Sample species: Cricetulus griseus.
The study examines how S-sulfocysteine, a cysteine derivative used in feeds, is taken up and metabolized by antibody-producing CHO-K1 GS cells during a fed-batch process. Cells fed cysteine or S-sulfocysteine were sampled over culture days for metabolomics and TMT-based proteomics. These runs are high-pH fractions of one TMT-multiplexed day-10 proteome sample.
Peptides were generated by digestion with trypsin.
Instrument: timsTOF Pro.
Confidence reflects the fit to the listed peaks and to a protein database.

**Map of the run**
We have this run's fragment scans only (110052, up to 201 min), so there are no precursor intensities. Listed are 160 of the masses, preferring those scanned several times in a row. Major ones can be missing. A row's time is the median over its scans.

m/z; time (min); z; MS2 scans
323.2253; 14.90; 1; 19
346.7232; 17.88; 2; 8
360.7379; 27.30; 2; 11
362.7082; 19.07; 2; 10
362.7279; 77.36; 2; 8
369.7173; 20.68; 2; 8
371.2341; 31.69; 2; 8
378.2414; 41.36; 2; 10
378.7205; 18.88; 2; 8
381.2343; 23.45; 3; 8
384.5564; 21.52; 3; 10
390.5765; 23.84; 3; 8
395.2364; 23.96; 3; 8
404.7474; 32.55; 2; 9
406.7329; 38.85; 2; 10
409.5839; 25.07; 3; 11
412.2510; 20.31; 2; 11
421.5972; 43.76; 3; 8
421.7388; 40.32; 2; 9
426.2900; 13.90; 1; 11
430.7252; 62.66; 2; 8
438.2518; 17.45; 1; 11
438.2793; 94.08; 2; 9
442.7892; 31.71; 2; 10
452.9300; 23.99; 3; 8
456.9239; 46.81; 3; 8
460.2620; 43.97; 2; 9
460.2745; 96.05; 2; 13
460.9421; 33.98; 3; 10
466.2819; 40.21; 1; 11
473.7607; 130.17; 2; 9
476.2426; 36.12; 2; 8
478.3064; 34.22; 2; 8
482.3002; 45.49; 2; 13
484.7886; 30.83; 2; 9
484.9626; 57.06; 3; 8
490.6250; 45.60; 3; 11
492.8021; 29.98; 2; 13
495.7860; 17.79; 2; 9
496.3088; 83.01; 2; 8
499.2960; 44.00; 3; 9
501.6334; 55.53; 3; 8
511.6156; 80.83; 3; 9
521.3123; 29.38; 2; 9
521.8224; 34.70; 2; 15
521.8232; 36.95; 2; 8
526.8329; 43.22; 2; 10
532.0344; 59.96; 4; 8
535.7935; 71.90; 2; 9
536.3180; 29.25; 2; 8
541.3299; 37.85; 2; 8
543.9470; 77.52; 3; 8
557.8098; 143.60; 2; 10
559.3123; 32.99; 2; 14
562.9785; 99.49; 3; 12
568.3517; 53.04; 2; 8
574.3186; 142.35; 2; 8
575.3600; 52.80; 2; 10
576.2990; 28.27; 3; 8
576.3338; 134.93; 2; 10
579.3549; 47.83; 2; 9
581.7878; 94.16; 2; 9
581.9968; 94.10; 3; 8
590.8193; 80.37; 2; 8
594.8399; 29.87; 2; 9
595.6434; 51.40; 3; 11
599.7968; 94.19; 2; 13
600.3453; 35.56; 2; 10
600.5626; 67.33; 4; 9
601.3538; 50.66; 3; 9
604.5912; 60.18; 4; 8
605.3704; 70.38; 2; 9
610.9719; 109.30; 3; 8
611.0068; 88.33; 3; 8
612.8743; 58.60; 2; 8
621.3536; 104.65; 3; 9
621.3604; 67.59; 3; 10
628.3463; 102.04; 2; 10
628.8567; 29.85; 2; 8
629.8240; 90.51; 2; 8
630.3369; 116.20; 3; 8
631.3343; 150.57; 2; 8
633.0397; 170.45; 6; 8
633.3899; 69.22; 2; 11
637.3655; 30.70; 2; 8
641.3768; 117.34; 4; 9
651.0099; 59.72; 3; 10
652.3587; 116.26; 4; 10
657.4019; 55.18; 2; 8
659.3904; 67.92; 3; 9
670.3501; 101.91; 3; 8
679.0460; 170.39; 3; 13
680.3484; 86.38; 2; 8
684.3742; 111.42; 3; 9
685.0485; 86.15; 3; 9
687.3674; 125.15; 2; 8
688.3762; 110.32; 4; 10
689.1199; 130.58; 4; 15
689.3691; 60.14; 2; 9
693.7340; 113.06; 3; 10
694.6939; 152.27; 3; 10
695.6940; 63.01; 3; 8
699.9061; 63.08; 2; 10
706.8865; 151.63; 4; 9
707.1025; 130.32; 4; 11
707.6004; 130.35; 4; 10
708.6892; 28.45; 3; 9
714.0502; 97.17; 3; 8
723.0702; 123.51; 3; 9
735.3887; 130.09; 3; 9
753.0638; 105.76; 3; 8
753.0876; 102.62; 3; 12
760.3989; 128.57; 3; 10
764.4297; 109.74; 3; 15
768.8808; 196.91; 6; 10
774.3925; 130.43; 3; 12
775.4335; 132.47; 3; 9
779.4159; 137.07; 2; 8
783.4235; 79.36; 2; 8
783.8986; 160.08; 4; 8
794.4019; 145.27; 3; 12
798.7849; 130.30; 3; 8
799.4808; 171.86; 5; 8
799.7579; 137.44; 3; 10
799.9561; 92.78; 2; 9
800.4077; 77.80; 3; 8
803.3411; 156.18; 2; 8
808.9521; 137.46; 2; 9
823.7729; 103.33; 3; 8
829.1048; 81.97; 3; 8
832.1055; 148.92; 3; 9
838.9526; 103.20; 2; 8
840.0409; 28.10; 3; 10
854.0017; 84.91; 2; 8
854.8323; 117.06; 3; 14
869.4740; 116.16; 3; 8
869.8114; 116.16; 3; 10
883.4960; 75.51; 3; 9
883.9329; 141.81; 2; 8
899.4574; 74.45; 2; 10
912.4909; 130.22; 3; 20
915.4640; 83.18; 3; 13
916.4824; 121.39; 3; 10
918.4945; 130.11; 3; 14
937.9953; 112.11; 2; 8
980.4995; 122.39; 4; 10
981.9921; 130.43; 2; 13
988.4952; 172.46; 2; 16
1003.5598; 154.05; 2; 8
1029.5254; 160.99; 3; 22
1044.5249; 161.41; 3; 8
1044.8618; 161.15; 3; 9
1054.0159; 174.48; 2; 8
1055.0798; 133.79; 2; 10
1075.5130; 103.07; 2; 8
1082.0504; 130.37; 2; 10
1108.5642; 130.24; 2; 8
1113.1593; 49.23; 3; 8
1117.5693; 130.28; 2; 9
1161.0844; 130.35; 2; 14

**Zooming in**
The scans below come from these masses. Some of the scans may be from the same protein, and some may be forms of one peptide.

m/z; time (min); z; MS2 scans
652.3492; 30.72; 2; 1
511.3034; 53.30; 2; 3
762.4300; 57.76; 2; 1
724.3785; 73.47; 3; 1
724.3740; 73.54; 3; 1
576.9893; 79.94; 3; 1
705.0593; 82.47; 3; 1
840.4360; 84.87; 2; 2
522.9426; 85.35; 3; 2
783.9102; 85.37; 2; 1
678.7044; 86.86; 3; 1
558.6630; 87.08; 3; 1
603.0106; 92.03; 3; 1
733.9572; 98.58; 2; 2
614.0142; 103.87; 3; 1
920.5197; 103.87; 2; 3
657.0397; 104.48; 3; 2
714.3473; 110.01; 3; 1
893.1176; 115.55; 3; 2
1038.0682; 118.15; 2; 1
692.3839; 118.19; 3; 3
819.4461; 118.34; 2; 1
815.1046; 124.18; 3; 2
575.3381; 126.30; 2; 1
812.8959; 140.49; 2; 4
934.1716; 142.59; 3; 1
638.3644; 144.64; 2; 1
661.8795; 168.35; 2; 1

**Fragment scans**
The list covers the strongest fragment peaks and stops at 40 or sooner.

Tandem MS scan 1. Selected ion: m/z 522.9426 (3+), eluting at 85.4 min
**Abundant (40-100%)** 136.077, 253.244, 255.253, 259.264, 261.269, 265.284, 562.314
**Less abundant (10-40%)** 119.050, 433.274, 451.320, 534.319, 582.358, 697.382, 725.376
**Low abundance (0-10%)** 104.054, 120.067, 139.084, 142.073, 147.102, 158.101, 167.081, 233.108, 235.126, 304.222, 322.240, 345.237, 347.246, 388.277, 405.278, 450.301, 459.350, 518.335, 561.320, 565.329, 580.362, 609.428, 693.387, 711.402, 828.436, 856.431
Candidate: [+304.2071]-QEYMEMK[+304.2071] (0.99)
Source protein: E3 ubiquitin/ISG15 ligase TRIM25 (Trim25, A0A8C2M594)
Fragment annotation:
  136.077 immonium Y
  562.314 b2
  433.274 b1
  451.320 y1
  725.376 b3
  534.319 a2
  697.382 a3
  582.358 y2
  405.278 a1
  711.402 y3
  104.054 immonium M
  856.431 b4
  565.329 y2-NH3
  693.387 y3-H2O

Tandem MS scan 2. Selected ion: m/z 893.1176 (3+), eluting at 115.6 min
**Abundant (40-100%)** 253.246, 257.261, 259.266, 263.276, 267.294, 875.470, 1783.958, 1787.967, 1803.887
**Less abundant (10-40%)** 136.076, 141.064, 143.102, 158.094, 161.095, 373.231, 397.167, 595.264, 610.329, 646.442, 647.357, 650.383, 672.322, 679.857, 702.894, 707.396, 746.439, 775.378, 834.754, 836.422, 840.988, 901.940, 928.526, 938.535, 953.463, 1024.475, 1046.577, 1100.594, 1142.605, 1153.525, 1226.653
Candidate: [+304.2071]-DNLVEPPASPTVESTGLAC[+57.0215]PYR (0.90)
Source protein: DNA polymerase subunit gamma-1 (Polg, A0A9J7FQS9)
Fragment annotation:
  875.470 b5
  746.439 b4
  1153.525 y10
  647.357 b3
  901.940 y17++
  136.076 immonium Y
  1024.475 y9
  595.264 y4
  158.094 y1-NH3
  836.422 y7

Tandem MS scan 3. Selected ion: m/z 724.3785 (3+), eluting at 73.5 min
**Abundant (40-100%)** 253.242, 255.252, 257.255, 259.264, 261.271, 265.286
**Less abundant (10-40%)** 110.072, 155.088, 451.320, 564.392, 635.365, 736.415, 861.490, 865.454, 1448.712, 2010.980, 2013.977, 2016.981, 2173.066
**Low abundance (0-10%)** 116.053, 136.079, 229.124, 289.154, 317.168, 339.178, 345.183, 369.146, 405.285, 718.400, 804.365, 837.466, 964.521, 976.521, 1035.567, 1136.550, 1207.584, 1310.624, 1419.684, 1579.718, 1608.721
Candidate: [+304.2071]-SATATEVAC[+57.0215]DHC[+57.0215]LK[+304.2071] (0.99)
Source protein: E3 ubiquitin/ISG15 ligase TRIM25 (Trim25, A0A8C2M594)
Fragment annotation:
  110.072 immonium H
  865.454 b6
  736.415 b5
  635.365 b4
  861.490 y4
  451.320 y1
  964.521 b7
  1136.550 y6
  718.400 b5-H2O
  1207.584 y7
  976.521 y5
  1035.567 b8
  804.365 b12++
  837.466 a6
  1310.624 b10

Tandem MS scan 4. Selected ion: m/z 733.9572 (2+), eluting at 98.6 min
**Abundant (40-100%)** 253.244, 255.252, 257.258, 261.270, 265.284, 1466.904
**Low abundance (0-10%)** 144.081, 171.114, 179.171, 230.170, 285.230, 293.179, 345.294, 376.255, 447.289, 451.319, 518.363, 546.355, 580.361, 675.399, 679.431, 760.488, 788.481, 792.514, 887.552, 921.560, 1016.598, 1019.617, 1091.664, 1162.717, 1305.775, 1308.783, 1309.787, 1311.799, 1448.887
Candidate: [+304.2071]-AAVELVEK[+304.2071] (0.90)
Source protein: Monofunctional C1-tetrahydrofolate synthase, mitochondrial (Mthfd1l, G3GU10)
Fragment annotation:
  1466.904 precursor
  788.481 b5
  675.399 b4
  887.552 b6
  580.361 y2
  921.560 y5
  679.431 y3
  546.355 b3
  447.289 b2
  1016.598 b7
  792.514 y4
  376.255 b1
  451.319 y1
  1091.664 y7
  760.488 a5
  518.363 a3

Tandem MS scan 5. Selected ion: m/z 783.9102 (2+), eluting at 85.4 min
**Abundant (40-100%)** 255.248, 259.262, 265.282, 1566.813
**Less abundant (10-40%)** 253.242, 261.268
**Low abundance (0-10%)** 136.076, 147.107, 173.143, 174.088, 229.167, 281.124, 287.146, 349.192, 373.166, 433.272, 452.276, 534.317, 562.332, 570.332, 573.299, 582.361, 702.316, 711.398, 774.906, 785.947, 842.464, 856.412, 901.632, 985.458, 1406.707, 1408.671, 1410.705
Same neutral mass as scan 1, in a different charge state and at about the same time. The peaks in common include scan 1's b1, b4, y2 and y3.
Candidate: [+304.2071]-QEYMEMK[+304.2071] (0.90)
Source protein: E3 ubiquitin/ISG15 ligase TRIM25 (Trim25, A0A8C2M594)
Fragment annotation:
  1566.813 precursor
  136.076 immonium Y
  985.458 b5
  711.398 y3
  582.361 y2
  856.412 b4
  774.906 precursor-H2O++
  534.317 a2
  433.272 b1

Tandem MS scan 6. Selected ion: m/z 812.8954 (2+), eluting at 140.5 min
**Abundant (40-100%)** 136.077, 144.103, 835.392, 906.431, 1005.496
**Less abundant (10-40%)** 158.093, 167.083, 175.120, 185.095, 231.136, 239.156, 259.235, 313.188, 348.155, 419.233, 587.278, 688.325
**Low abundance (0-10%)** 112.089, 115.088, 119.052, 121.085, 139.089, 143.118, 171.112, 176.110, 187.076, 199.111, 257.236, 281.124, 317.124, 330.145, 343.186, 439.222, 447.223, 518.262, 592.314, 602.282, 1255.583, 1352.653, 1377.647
Candidate: not identified

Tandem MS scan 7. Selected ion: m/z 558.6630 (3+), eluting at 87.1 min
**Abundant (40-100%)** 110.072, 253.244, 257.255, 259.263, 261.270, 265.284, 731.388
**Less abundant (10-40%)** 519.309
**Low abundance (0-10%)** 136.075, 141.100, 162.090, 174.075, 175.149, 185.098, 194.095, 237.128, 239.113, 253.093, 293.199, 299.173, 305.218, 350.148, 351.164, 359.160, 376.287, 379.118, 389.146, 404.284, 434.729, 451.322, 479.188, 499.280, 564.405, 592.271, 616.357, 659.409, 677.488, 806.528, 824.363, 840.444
Candidate: [+304.2071]-VDPDHELIK[+304.2071] (0.99)
Source protein: E3 ubiquitin/ISG15 ligase TRIM25 (Trim25, A0A8C2M594)
Fragment annotation:
  110.072 immonium H
  731.388 b4
  519.309 b2
  564.405 y2
  451.322 y1
  677.488 y3
  404.284 b1
  350.148 int(PDH)
  479.188 int(PDHE)
  592.271 int(PDHEL)
  806.528 y4
  376.287 a1
  434.729 b5++
  616.357 b3

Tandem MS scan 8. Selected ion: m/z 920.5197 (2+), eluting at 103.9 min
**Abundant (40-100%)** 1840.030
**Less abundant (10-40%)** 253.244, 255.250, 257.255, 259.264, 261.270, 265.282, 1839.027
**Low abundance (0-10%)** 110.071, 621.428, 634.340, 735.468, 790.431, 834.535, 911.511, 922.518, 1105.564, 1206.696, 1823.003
Candidate: [+304.2071]-DVDGVTDVNLGK[+304.2071] (0.90)
Source protein: Monofunctional C1-tetrahydrofolate synthase, mitochondrial (Mthfd1l, G3GU10)
Fragment annotation:
  1840.030 precursor
  634.340 b3
  834.535 y5
  1105.564 b8
  735.468 y4
  911.511 precursor-H2O++
  621.428 y3
  1206.696 y9
  790.431 b5

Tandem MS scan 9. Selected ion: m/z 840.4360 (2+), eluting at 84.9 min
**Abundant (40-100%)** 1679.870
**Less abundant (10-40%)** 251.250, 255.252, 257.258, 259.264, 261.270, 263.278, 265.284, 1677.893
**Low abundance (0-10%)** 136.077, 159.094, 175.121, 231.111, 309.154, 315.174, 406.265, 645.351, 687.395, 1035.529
Candidate: [+304.2071]-GPADGYAAIAQADR (0.60) / something unlisted (0.40)
Source protein: Clathrin light chain (H671_3g9069, A0A061IEM0), if the peptide is right
Fragment annotation:
  1679.870 precursor
  175.121 y1
  645.351 b4
  136.077 immonium Y
  1035.529 y10

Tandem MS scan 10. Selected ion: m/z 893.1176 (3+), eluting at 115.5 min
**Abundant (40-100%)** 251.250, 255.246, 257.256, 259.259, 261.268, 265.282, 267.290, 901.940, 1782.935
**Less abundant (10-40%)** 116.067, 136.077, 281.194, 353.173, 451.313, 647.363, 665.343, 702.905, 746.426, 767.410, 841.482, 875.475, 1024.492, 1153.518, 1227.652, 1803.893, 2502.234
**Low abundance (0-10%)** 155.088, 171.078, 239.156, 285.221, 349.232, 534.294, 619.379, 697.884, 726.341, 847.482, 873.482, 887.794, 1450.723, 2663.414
The same precursor as scan 2 and at about the same time. Shared peaks include scan 2's b3, b4, b5, y9, y10 and y17++.
Candidate: [+304.2071]-DNLVEPPASPTVESTGLAC[+57.0215]PYR (0.90)
Source protein: DNA polymerase subunit gamma-1 (Polg, A0A9J7FQS9)
Fragment annotation:
  901.940 y17++
  875.475 b5
  136.077 immonium Y
  647.363 b3
  1153.518 y10
  746.426 b4
  1227.652 b9
  1024.492 y9
  847.482 a5
  534.294 b2
  619.379 a3
  1450.723 y13

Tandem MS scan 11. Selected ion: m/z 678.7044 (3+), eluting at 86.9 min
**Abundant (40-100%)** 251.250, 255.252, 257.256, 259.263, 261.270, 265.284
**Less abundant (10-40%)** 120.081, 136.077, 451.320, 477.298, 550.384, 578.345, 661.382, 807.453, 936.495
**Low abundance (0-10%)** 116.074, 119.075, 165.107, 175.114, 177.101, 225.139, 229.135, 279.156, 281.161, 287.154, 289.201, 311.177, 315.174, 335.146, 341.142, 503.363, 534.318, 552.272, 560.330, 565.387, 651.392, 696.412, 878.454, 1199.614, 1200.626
Candidate: [+304.2071]-TATTQETDGFQVK[+304.2071] (0.99)
Source protein: SWI/SNF related, matrix associated, actin dependent regulator of chromatin, subfamily d, member 1 (Smarcd1, A0A8C2LM53)
Fragment annotation:
  120.081 immonium F
  451.320 y1
  578.345 b3
  550.384 y2
  807.453 b5
  661.382 b4-H2O
  477.298 b2
  936.495 b6
  560.330 b3-H2O

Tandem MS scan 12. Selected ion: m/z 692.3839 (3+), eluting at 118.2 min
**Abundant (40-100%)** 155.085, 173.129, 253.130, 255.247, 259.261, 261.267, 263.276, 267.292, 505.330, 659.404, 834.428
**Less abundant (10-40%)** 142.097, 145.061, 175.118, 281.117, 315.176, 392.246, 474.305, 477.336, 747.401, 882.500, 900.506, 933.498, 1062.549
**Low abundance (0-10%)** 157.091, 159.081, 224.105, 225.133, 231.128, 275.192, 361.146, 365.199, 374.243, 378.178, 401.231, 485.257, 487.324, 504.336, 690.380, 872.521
Candidate: [+304.2071]-SIPGPGSLEVSGTDSIVR (0.99)
Source protein: Monofunctional C1-tetrahydrofolate synthase, mitochondrial (Mthfd1l, G3GU10)
Fragment annotation:
  659.404 b4
  834.428 y8
  505.330 b2
  392.246 b1
  747.401 y7
  933.498 y9
  175.118 y1
  1062.549 y10
  474.305 y4
  145.061 int(GS)
  900.506 b7
  882.500 b7-H2O
  477.336 a2
  487.324 b2-H2O
  690.380 y6
  872.521 a7
  365.199 y7-H2O++

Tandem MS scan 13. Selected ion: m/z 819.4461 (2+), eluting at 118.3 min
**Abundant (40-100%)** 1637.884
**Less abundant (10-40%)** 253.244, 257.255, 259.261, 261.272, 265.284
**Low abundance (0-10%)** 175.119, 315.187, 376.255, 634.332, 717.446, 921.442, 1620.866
Candidate: [+304.2071]-AILDSAETNLMR (0.90)
Source protein: E3 ubiquitin/ISG15 ligase TRIM25 (Trim25, A0A8C2M594)
Fragment annotation:
  1637.884 precursor
  175.119 y1
  921.442 y8
  717.446 b4
  376.255 b1
  634.332 y5

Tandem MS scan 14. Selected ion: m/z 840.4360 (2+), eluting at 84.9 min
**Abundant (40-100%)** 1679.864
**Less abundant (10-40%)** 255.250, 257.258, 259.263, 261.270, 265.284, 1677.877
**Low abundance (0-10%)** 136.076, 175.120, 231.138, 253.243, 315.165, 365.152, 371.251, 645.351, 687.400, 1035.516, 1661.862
Candidate: [+304.2071]-GPADGYAAIAQADR (0.60) / something unlisted (0.40)
Source protein: Clathrin light chain (H671_3g9069, A0A061IEM0), if the peptide is right
Fragment annotation:
  1679.864 precursor
  175.120 y1
  1035.516 y10
  645.351 b4
  136.076 immonium Y

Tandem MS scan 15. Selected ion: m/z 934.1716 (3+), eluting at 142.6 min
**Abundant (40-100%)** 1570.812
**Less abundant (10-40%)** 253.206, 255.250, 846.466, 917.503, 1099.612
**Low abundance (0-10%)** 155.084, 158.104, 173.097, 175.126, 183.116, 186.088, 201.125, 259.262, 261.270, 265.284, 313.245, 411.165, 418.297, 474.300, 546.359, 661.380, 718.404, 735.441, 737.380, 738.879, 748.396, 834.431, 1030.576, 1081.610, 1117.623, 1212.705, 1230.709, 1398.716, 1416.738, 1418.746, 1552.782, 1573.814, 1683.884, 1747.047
Relative to scan 12, the neutral mass is about 725.36 Da heavier. Recurring here: that scan's y4 and y8. Moved by the same mass: that scan's b1 to 1117.623 (b8 here), b2 to 1230.709 (b9 here).
Candidate: [+304.2071]-LQDGQALSIPGPGSLEVSGTDSIVR (0.99)
Source protein: Monofunctional C1-tetrahydrofolate synthase, mitochondrial (Mthfd1l, G3GU10)
Fragment annotation:
  1570.812 y16
  917.503 b6
  846.466 b5
  1099.612 b8-H2O
  1117.623 b8
  1416.738 y14
  1030.576 b7
  1230.709 b9
  1683.884 y17
  718.404 b4
  1212.705 b9-H2O
  546.359 b2
  834.431 y8
  661.380 b3
  186.088 int(GQ)
  418.297 b1
  474.300 y4
  201.125 int(LS)
  737.380 y15++
  1552.782 y16-H2O
  1398.716 y14-H2O

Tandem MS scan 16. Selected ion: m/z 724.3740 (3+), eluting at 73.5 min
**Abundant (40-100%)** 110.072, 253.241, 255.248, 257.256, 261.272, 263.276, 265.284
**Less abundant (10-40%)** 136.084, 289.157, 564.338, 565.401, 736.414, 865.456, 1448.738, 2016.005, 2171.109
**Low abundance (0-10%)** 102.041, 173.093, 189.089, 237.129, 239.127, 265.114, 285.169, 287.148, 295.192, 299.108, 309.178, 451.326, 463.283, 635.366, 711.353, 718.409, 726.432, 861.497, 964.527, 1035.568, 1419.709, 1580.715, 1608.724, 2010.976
The same precursor as scan 3 and at about the same time. Shared peaks include scan 3's b4, b5, b6, b7, b8, y1 and y4.
Candidate: [+304.2071]-SATATEVAC[+57.0215]DHC[+57.0215]LK[+304.2071] (0.99)
Source protein: E3 ubiquitin/ISG15 ligase TRIM25 (Trim25, A0A8C2M594)
Fragment annotation:
  110.072 immonium H
  865.456 b6
  2171.109 precursor
  564.338 b3
  736.414 b5
  451.326 y1
  463.283 b2
  718.409 b5-H2O
  635.366 b4
  964.527 b7
  1035.568 b8
  861.497 y4

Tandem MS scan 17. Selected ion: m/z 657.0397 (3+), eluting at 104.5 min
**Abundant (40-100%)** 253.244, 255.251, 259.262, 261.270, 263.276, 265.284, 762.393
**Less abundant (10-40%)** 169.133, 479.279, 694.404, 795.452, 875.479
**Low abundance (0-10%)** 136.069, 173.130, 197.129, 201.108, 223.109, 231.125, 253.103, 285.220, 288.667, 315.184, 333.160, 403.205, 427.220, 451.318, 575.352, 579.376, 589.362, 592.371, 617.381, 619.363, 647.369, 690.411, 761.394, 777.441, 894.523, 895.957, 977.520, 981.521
Candidate: [+304.2071]-SSPADLVTVTDQK[+304.2071] (0.99)
Source protein: Inositol-1-monophosphatase (Impa1, A0A8C2N6V6)
Fragment annotation:
  762.393 b5
  875.479 b6
  479.279 b2
  795.452 y4
  694.404 y3
  451.318 y1
  647.369 b4
  579.376 y2
  777.441 y4-H2O
  894.523 y5

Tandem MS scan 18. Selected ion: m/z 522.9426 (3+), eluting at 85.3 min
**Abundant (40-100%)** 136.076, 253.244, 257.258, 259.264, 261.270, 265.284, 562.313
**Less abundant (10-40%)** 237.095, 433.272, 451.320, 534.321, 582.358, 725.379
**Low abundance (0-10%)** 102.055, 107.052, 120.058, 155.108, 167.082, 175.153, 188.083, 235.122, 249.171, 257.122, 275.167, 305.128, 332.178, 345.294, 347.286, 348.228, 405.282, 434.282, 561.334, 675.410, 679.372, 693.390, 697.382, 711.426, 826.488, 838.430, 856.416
The same precursor as scan 1 and at about the same time. Shared peaks include that scan's b1, b2, b3, b4, y1 and y2.
Candidate: [+304.2071]-QEYMEMK[+304.2071] (0.99)
Source protein: E3 ubiquitin/ISG15 ligase TRIM25 (Trim25, A0A8C2M594)
Fragment annotation:
  136.076 immonium Y
  562.313 b2
  433.272 b1
  451.320 y1
  534.321 a2
  725.379 b3
  582.358 y2
  697.382 a3
  102.055 immonium E
  856.416 b4
  693.390 y3-H2O

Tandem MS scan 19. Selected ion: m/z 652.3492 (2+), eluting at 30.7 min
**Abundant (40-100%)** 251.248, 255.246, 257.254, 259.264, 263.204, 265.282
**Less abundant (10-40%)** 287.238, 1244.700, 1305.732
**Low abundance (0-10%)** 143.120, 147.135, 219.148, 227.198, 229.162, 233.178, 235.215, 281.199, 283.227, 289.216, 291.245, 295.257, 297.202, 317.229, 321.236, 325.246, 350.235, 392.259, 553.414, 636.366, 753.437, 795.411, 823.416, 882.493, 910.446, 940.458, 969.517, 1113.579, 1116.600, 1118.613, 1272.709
Candidate: no confident match

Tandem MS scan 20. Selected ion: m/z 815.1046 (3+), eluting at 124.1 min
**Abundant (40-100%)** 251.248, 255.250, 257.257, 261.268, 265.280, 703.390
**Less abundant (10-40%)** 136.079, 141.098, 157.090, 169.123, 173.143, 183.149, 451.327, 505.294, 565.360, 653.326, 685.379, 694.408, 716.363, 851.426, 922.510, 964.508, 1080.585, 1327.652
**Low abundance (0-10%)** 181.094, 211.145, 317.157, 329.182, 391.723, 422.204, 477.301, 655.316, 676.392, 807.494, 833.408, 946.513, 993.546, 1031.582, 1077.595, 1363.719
Candidate: [+304.2071]-TC[+57.0215]SPTLLSQASADLENK[+304.2071] (0.99)
Source protein: E3 ubiquitin/ISG15 ligase TRIM25 (Trim25, A0A8C2M594)
Fragment annotation:
  851.426 b5
  694.408 y3
  565.360 y2
  964.508 b6
  1080.585 y7
  922.510 y5
  653.326 b3
  451.327 y1
  1363.719 b10
  807.494 y4
  993.546 y6
  833.408 b5-H2O
  329.182 int(LSQ)
  1077.595 b7
  946.513 b6-H2O
  676.392 y3-H2O

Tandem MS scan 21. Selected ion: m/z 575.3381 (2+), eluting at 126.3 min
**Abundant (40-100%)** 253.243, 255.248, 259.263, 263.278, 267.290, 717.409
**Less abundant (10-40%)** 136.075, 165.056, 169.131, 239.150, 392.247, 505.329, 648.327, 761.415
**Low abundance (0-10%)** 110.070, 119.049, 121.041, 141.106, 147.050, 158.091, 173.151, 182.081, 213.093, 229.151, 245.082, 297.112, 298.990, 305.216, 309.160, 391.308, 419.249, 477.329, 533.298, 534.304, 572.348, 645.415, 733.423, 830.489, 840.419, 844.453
Candidate: no confident match

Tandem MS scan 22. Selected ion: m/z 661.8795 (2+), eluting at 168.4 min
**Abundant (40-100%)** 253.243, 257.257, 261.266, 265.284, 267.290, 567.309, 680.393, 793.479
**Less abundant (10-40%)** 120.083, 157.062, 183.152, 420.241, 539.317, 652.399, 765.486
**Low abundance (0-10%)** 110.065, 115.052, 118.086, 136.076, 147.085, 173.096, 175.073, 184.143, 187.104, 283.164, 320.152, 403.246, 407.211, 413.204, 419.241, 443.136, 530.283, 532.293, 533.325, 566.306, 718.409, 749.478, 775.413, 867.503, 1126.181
Candidate: [+304.2071]-DFILPISDV (0.95)
Source protein: Monofunctional C1-tetrahydrofolate synthase, mitochondrial (Mthfd1l, G3GU10)
Fragment annotation:
  680.393 b3
  793.479 b4
  567.309 b2
  120.083 immonium F
  652.399 a3
  420.241 b1
  539.317 a2
  765.486 a4
  530.283 y5
  118.086 y1
  413.204 int(PISD)

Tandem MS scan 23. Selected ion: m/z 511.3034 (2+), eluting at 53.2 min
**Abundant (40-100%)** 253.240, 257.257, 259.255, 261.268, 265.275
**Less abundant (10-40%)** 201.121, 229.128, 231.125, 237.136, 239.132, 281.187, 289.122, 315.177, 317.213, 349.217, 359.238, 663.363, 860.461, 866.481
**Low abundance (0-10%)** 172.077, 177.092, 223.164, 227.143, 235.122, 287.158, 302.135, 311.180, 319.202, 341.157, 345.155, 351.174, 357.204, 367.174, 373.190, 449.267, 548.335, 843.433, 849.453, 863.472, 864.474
Candidate: [+304.2071]-GSVDLAR (0.90)
Source protein: Monofunctional C1-tetrahydrofolate synthase, mitochondrial (Mthfd1l, G3GU10)
Fragment annotation:
  229.128 y2-NH3
  359.238 y3
  663.363 b4
  449.267 b2
  548.335 b3

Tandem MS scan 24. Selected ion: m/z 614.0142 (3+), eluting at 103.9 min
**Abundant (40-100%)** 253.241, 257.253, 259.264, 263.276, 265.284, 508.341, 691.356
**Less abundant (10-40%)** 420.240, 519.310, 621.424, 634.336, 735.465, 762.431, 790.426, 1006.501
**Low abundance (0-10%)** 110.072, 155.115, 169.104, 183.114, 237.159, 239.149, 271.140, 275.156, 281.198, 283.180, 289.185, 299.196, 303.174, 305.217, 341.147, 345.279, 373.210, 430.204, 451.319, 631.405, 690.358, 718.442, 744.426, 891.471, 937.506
The same neutral mass as scan 8, at another charge and at about the same time. The peaks in common include scan 8's b3, b5, y3 and y4.
Candidate: [+304.2071]-DVDGVTDVNLGK[+304.2071] (0.99)
Source protein: Monofunctional C1-tetrahydrofolate synthase, mitochondrial (Mthfd1l, G3GU10)
Fragment annotation:
  691.356 b4
  508.341 y2
  634.336 b3
  1006.501 b7
  790.426 b5
  519.310 b2
  420.240 b1
  762.431 a5
  735.465 y4
  621.424 y3
  451.319 y1
  891.471 b6
  718.442 y4-NH3

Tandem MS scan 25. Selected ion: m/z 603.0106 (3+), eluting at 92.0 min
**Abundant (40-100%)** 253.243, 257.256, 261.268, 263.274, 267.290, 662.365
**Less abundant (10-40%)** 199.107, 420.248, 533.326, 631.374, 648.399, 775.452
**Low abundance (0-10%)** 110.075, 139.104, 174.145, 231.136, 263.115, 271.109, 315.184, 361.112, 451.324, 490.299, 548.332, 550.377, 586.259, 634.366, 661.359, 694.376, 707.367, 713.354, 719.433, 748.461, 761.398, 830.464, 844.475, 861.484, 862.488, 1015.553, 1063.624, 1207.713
Candidate: [+304.2071]-DIELSPEAQS[-18.0106]K[+304.2071] (0.90)
Source protein: Monofunctional C1-tetrahydrofolate synthase, mitochondrial (Mthfd1l, G3GU10)
Fragment annotation:
  662.365 b3
  533.326 b2
  420.248 b1
  631.374 y3-NH3
  648.399 y3
  775.452 b4
  862.488 b5
  830.464 y5-H2O
  719.433 y4
  451.324 y1
  634.366 a3
  844.475 b5-H2O
  1015.553 y7-NH3

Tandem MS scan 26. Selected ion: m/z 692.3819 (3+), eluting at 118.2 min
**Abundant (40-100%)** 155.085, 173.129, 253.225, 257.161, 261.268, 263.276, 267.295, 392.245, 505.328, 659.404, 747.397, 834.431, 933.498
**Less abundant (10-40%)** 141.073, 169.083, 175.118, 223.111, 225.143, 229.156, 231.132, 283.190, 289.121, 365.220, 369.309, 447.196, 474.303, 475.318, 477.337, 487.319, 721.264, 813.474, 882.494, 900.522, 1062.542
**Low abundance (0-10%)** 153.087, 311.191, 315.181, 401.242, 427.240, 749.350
Same precursor as scan 12 and at about the same time. The peaks in common include that scan's b2, b4, y1, y4, y7, y8, y9 and y10.
Candidate: [+304.2071]-SIPGPGSLEVSGTDSIVR (0.99)
Source protein: Monofunctional C1-tetrahydrofolate synthase, mitochondrial (Mthfd1l, G3GU10)
Fragment annotation:
  659.404 b4
  505.328 b2
  257.161 y2-NH3
  834.431 y8
  747.397 y7
  933.498 y9
  392.245 b1
  175.118 y1
  474.303 y4
  1062.542 y10
  882.494 b7-H2O
  487.319 b2-H2O
  813.474 b6
  365.220 int(IPGP)
  477.337 a2

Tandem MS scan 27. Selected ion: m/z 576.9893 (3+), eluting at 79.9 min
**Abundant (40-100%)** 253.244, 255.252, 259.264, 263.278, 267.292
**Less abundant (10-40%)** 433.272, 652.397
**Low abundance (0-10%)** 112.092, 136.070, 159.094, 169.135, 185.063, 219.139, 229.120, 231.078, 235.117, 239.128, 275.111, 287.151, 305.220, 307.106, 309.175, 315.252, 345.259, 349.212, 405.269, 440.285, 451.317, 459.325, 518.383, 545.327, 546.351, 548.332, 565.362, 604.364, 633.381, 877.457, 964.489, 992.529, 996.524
Candidate: [+304.2071]-QISEDSLSNK[+304.2071] (0.90)
Source protein: Monofunctional C1-tetrahydrofolate synthase, mitochondrial (Mthfd1l, G3GU10)
Fragment annotation:
  433.272 b1
  652.397 y3
  565.362 y2
  633.381 b3
  877.457 b5
  451.317 y1
  546.351 b2
  964.489 b6
  548.332 y2-NH3

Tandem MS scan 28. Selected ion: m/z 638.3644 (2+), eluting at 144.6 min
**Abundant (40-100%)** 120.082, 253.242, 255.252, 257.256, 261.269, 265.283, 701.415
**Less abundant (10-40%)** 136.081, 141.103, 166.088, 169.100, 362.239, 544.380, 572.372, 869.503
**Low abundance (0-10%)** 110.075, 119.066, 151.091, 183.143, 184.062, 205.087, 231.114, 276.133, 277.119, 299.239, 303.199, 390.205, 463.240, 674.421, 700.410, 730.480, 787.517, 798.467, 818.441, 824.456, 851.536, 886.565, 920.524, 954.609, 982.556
Candidate: [+304.2071]-GPLEPALQF (0.99)
Source protein: Monofunctional C1-tetrahydrofolate synthase, mitochondrial (Mthfd1l, G3GU10)
Fragment annotation:
  701.415 b4
  120.082 immonium F
  869.503 b6
  166.088 y1
  544.380 a3
  572.372 b3
  362.239 b1
  276.133 y2-H2O
  798.467 b5
  277.119 y2-NH3
  390.205 y3-NH3

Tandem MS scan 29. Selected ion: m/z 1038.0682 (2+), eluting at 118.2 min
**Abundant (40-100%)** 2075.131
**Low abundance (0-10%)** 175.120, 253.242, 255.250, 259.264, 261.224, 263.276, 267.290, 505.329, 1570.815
Candidate: [+304.2071]-SIPGPGSLEVSGTDSIVR (0.60) / something unlisted (0.40)
Source protein: Monofunctional C1-tetrahydrofolate synthase, mitochondrial (Mthfd1l, G3GU10), if the peptide is right
Fragment annotation:
  2075.131 precursor
  505.329 b2
  1570.815 y16
  175.120 y1

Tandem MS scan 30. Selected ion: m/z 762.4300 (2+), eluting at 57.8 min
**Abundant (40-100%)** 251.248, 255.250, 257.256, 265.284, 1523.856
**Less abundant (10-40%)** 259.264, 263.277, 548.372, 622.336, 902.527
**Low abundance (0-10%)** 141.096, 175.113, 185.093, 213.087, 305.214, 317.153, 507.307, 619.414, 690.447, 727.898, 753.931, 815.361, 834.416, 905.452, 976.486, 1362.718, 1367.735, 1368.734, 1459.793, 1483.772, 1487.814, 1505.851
Candidate: [+304.2071]-TTDPDAAPK[+304.2071] (0.99)
Source protein: E3 ubiquitin/ISG15 ligase TRIM25 (Trim25, A0A8C2M594)
Fragment annotation:
  1523.856 precursor
  622.336 b3
  548.372 y2
  902.527 y6
  834.416 b5
  976.486 b7
  690.447 y4
  619.414 y3
  905.452 b6
  507.307 b2
  305.214 whole tag

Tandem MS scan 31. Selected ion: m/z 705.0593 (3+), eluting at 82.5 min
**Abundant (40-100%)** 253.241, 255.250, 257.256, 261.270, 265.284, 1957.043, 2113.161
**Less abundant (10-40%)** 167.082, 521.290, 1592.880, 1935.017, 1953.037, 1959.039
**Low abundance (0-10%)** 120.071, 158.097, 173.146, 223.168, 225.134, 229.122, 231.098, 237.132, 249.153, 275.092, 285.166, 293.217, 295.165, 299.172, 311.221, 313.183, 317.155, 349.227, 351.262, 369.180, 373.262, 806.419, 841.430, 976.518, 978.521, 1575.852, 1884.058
Candidate: [+304.2071]-TDPSTLTEEEVRK[+304.2071] (0.60) / something unlisted (0.40)
Source protein: Monofunctional C1-tetrahydrofolate synthase, mitochondrial (Mthfd1l, G3GU10), if the peptide is right
Fragment annotation:
  2113.161 precursor
  1592.880 y11
  521.290 b2
  1575.852 y11-NH3
  806.419 b5

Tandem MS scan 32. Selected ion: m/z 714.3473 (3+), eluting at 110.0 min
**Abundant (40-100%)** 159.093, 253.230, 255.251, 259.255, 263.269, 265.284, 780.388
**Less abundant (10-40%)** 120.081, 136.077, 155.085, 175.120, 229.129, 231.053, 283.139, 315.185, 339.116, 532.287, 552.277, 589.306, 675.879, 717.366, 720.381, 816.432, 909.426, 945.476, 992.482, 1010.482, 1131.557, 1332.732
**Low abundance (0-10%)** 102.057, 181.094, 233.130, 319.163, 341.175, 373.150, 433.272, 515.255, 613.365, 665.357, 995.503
Candidate: [+304.2071]-SC[+57.0215]LDETWEVQGPPYR (0.99)
Source protein: E3 ubiquitin/ISG15 ligase TRIM25 (Trim25, A0A8C2M594)
Fragment annotation:
  159.093 immonium W
  780.388 b4
  717.366 y6
  589.306 y5
  552.277 b2
  945.476 y8
  816.432 y7
  992.482 b6-H2O
  136.077 immonium Y
  1010.482 b6
  909.426 b5
  283.139 int(QGP)
  175.120 y1
  532.287 y4
  1131.557 y9
  665.357 b3
  515.255 y4-NH3

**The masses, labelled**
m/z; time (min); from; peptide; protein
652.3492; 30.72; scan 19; unlabelled; -
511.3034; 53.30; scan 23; [+304.2071]-GSVDLAR; Mthfd1l
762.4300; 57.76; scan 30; [+304.2071]-TTDPDAAPK[+304.2071]; Trim25
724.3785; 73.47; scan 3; [+304.2071]-SATATEVAC[+57.0215]DHC[+57.0215]LK[+304.2071]; Trim25
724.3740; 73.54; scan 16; [+304.2071]-SATATEVAC[+57.0215]DHC[+57.0215]LK[+304.2071]; Trim25
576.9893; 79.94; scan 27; [+304.2071]-QISEDSLSNK[+304.2071]; Mthfd1l
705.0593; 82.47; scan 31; [+304.2071]-TDPSTLTEEEVRK[+304.2071] (uncertain); Mthfd1l, if the peptide is right
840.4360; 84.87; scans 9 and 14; [+304.2071]-GPADGYAAIAQADR (uncertain); Clathrin light chain (A0A061IEM0), if the peptide is right
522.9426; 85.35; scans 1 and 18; [+304.2071]-QEYMEMK[+304.2071]; Trim25
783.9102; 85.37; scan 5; [+304.2071]-QEYMEMK[+304.2071]; Trim25
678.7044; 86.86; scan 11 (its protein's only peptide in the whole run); [+304.2071]-TATTQETDGFQVK[+304.2071]; Smarcd1 (rests on one peptide)
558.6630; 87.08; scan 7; [+304.2071]-VDPDHELIK[+304.2071]; Trim25
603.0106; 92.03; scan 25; [+304.2071]-DIELSPEAQS[-18.0106]K[+304.2071]; Mthfd1l
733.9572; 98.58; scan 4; [+304.2071]-AAVELVEK[+304.2071]; Mthfd1l
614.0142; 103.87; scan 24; [+304.2071]-DVDGVTDVNLGK[+304.2071]; Mthfd1l
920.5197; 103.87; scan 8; [+304.2071]-DVDGVTDVNLGK[+304.2071]; Mthfd1l
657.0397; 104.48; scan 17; [+304.2071]-SSPADLVTVTDQK[+304.2071]; Impa1
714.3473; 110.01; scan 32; [+304.2071]-SC[+57.0215]LDETWEVQGPPYR; Trim25
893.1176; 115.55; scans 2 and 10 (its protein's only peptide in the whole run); [+304.2071]-DNLVEPPASPTVESTGLAC[+57.0215]PYR; Polg (rests on one peptide)
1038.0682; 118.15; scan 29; [+304.2071]-SIPGPGSLEVSGTDSIVR (uncertain); Mthfd1l, if the peptide is right
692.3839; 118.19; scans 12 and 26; [+304.2071]-SIPGPGSLEVSGTDSIVR; Mthfd1l
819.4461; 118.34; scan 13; [+304.2071]-AILDSAETNLMR; Trim25
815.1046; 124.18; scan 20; [+304.2071]-TC[+57.0215]SPTLLSQASADLENK[+304.2071]; Trim25
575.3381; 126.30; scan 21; unlabelled; -
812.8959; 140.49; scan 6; unlabelled; -
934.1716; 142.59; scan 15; [+304.2071]-LQDGQALSIPGPGSLEVSGTDSIVR; Mthfd1l
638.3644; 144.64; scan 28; [+304.2071]-GPLEPALQF; Mthfd1l
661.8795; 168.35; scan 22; [+304.2071]-DFILPISDV; Mthfd1l

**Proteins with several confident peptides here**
- Scans 1, 3, 5, 7, 13, 16, 18, 20, 30 and 32: 7 peptides of E3 ubiquitin/ISG15 ligase TRIM25 (Trim25, A0A8C2M594). These scans cover residues 35-49, 95-108, 181-197, 239-257, 323-331 and 421-429 of its 635 residues.
- Scans 4, 8, 12, 15, 22, 23, 24, 25, 26, 27 and 28: 9 peptides of Monofunctional C1-tetrahydrofolate synthase, mitochondrial (Mthfd1l, G3GU10). These scans cover residues 49-73, 156-165, 175-186, 203-210, 227-235, 834-840, 878-888 and 923-931 of its 975 residues. Scans 29 and 31 may belong here too.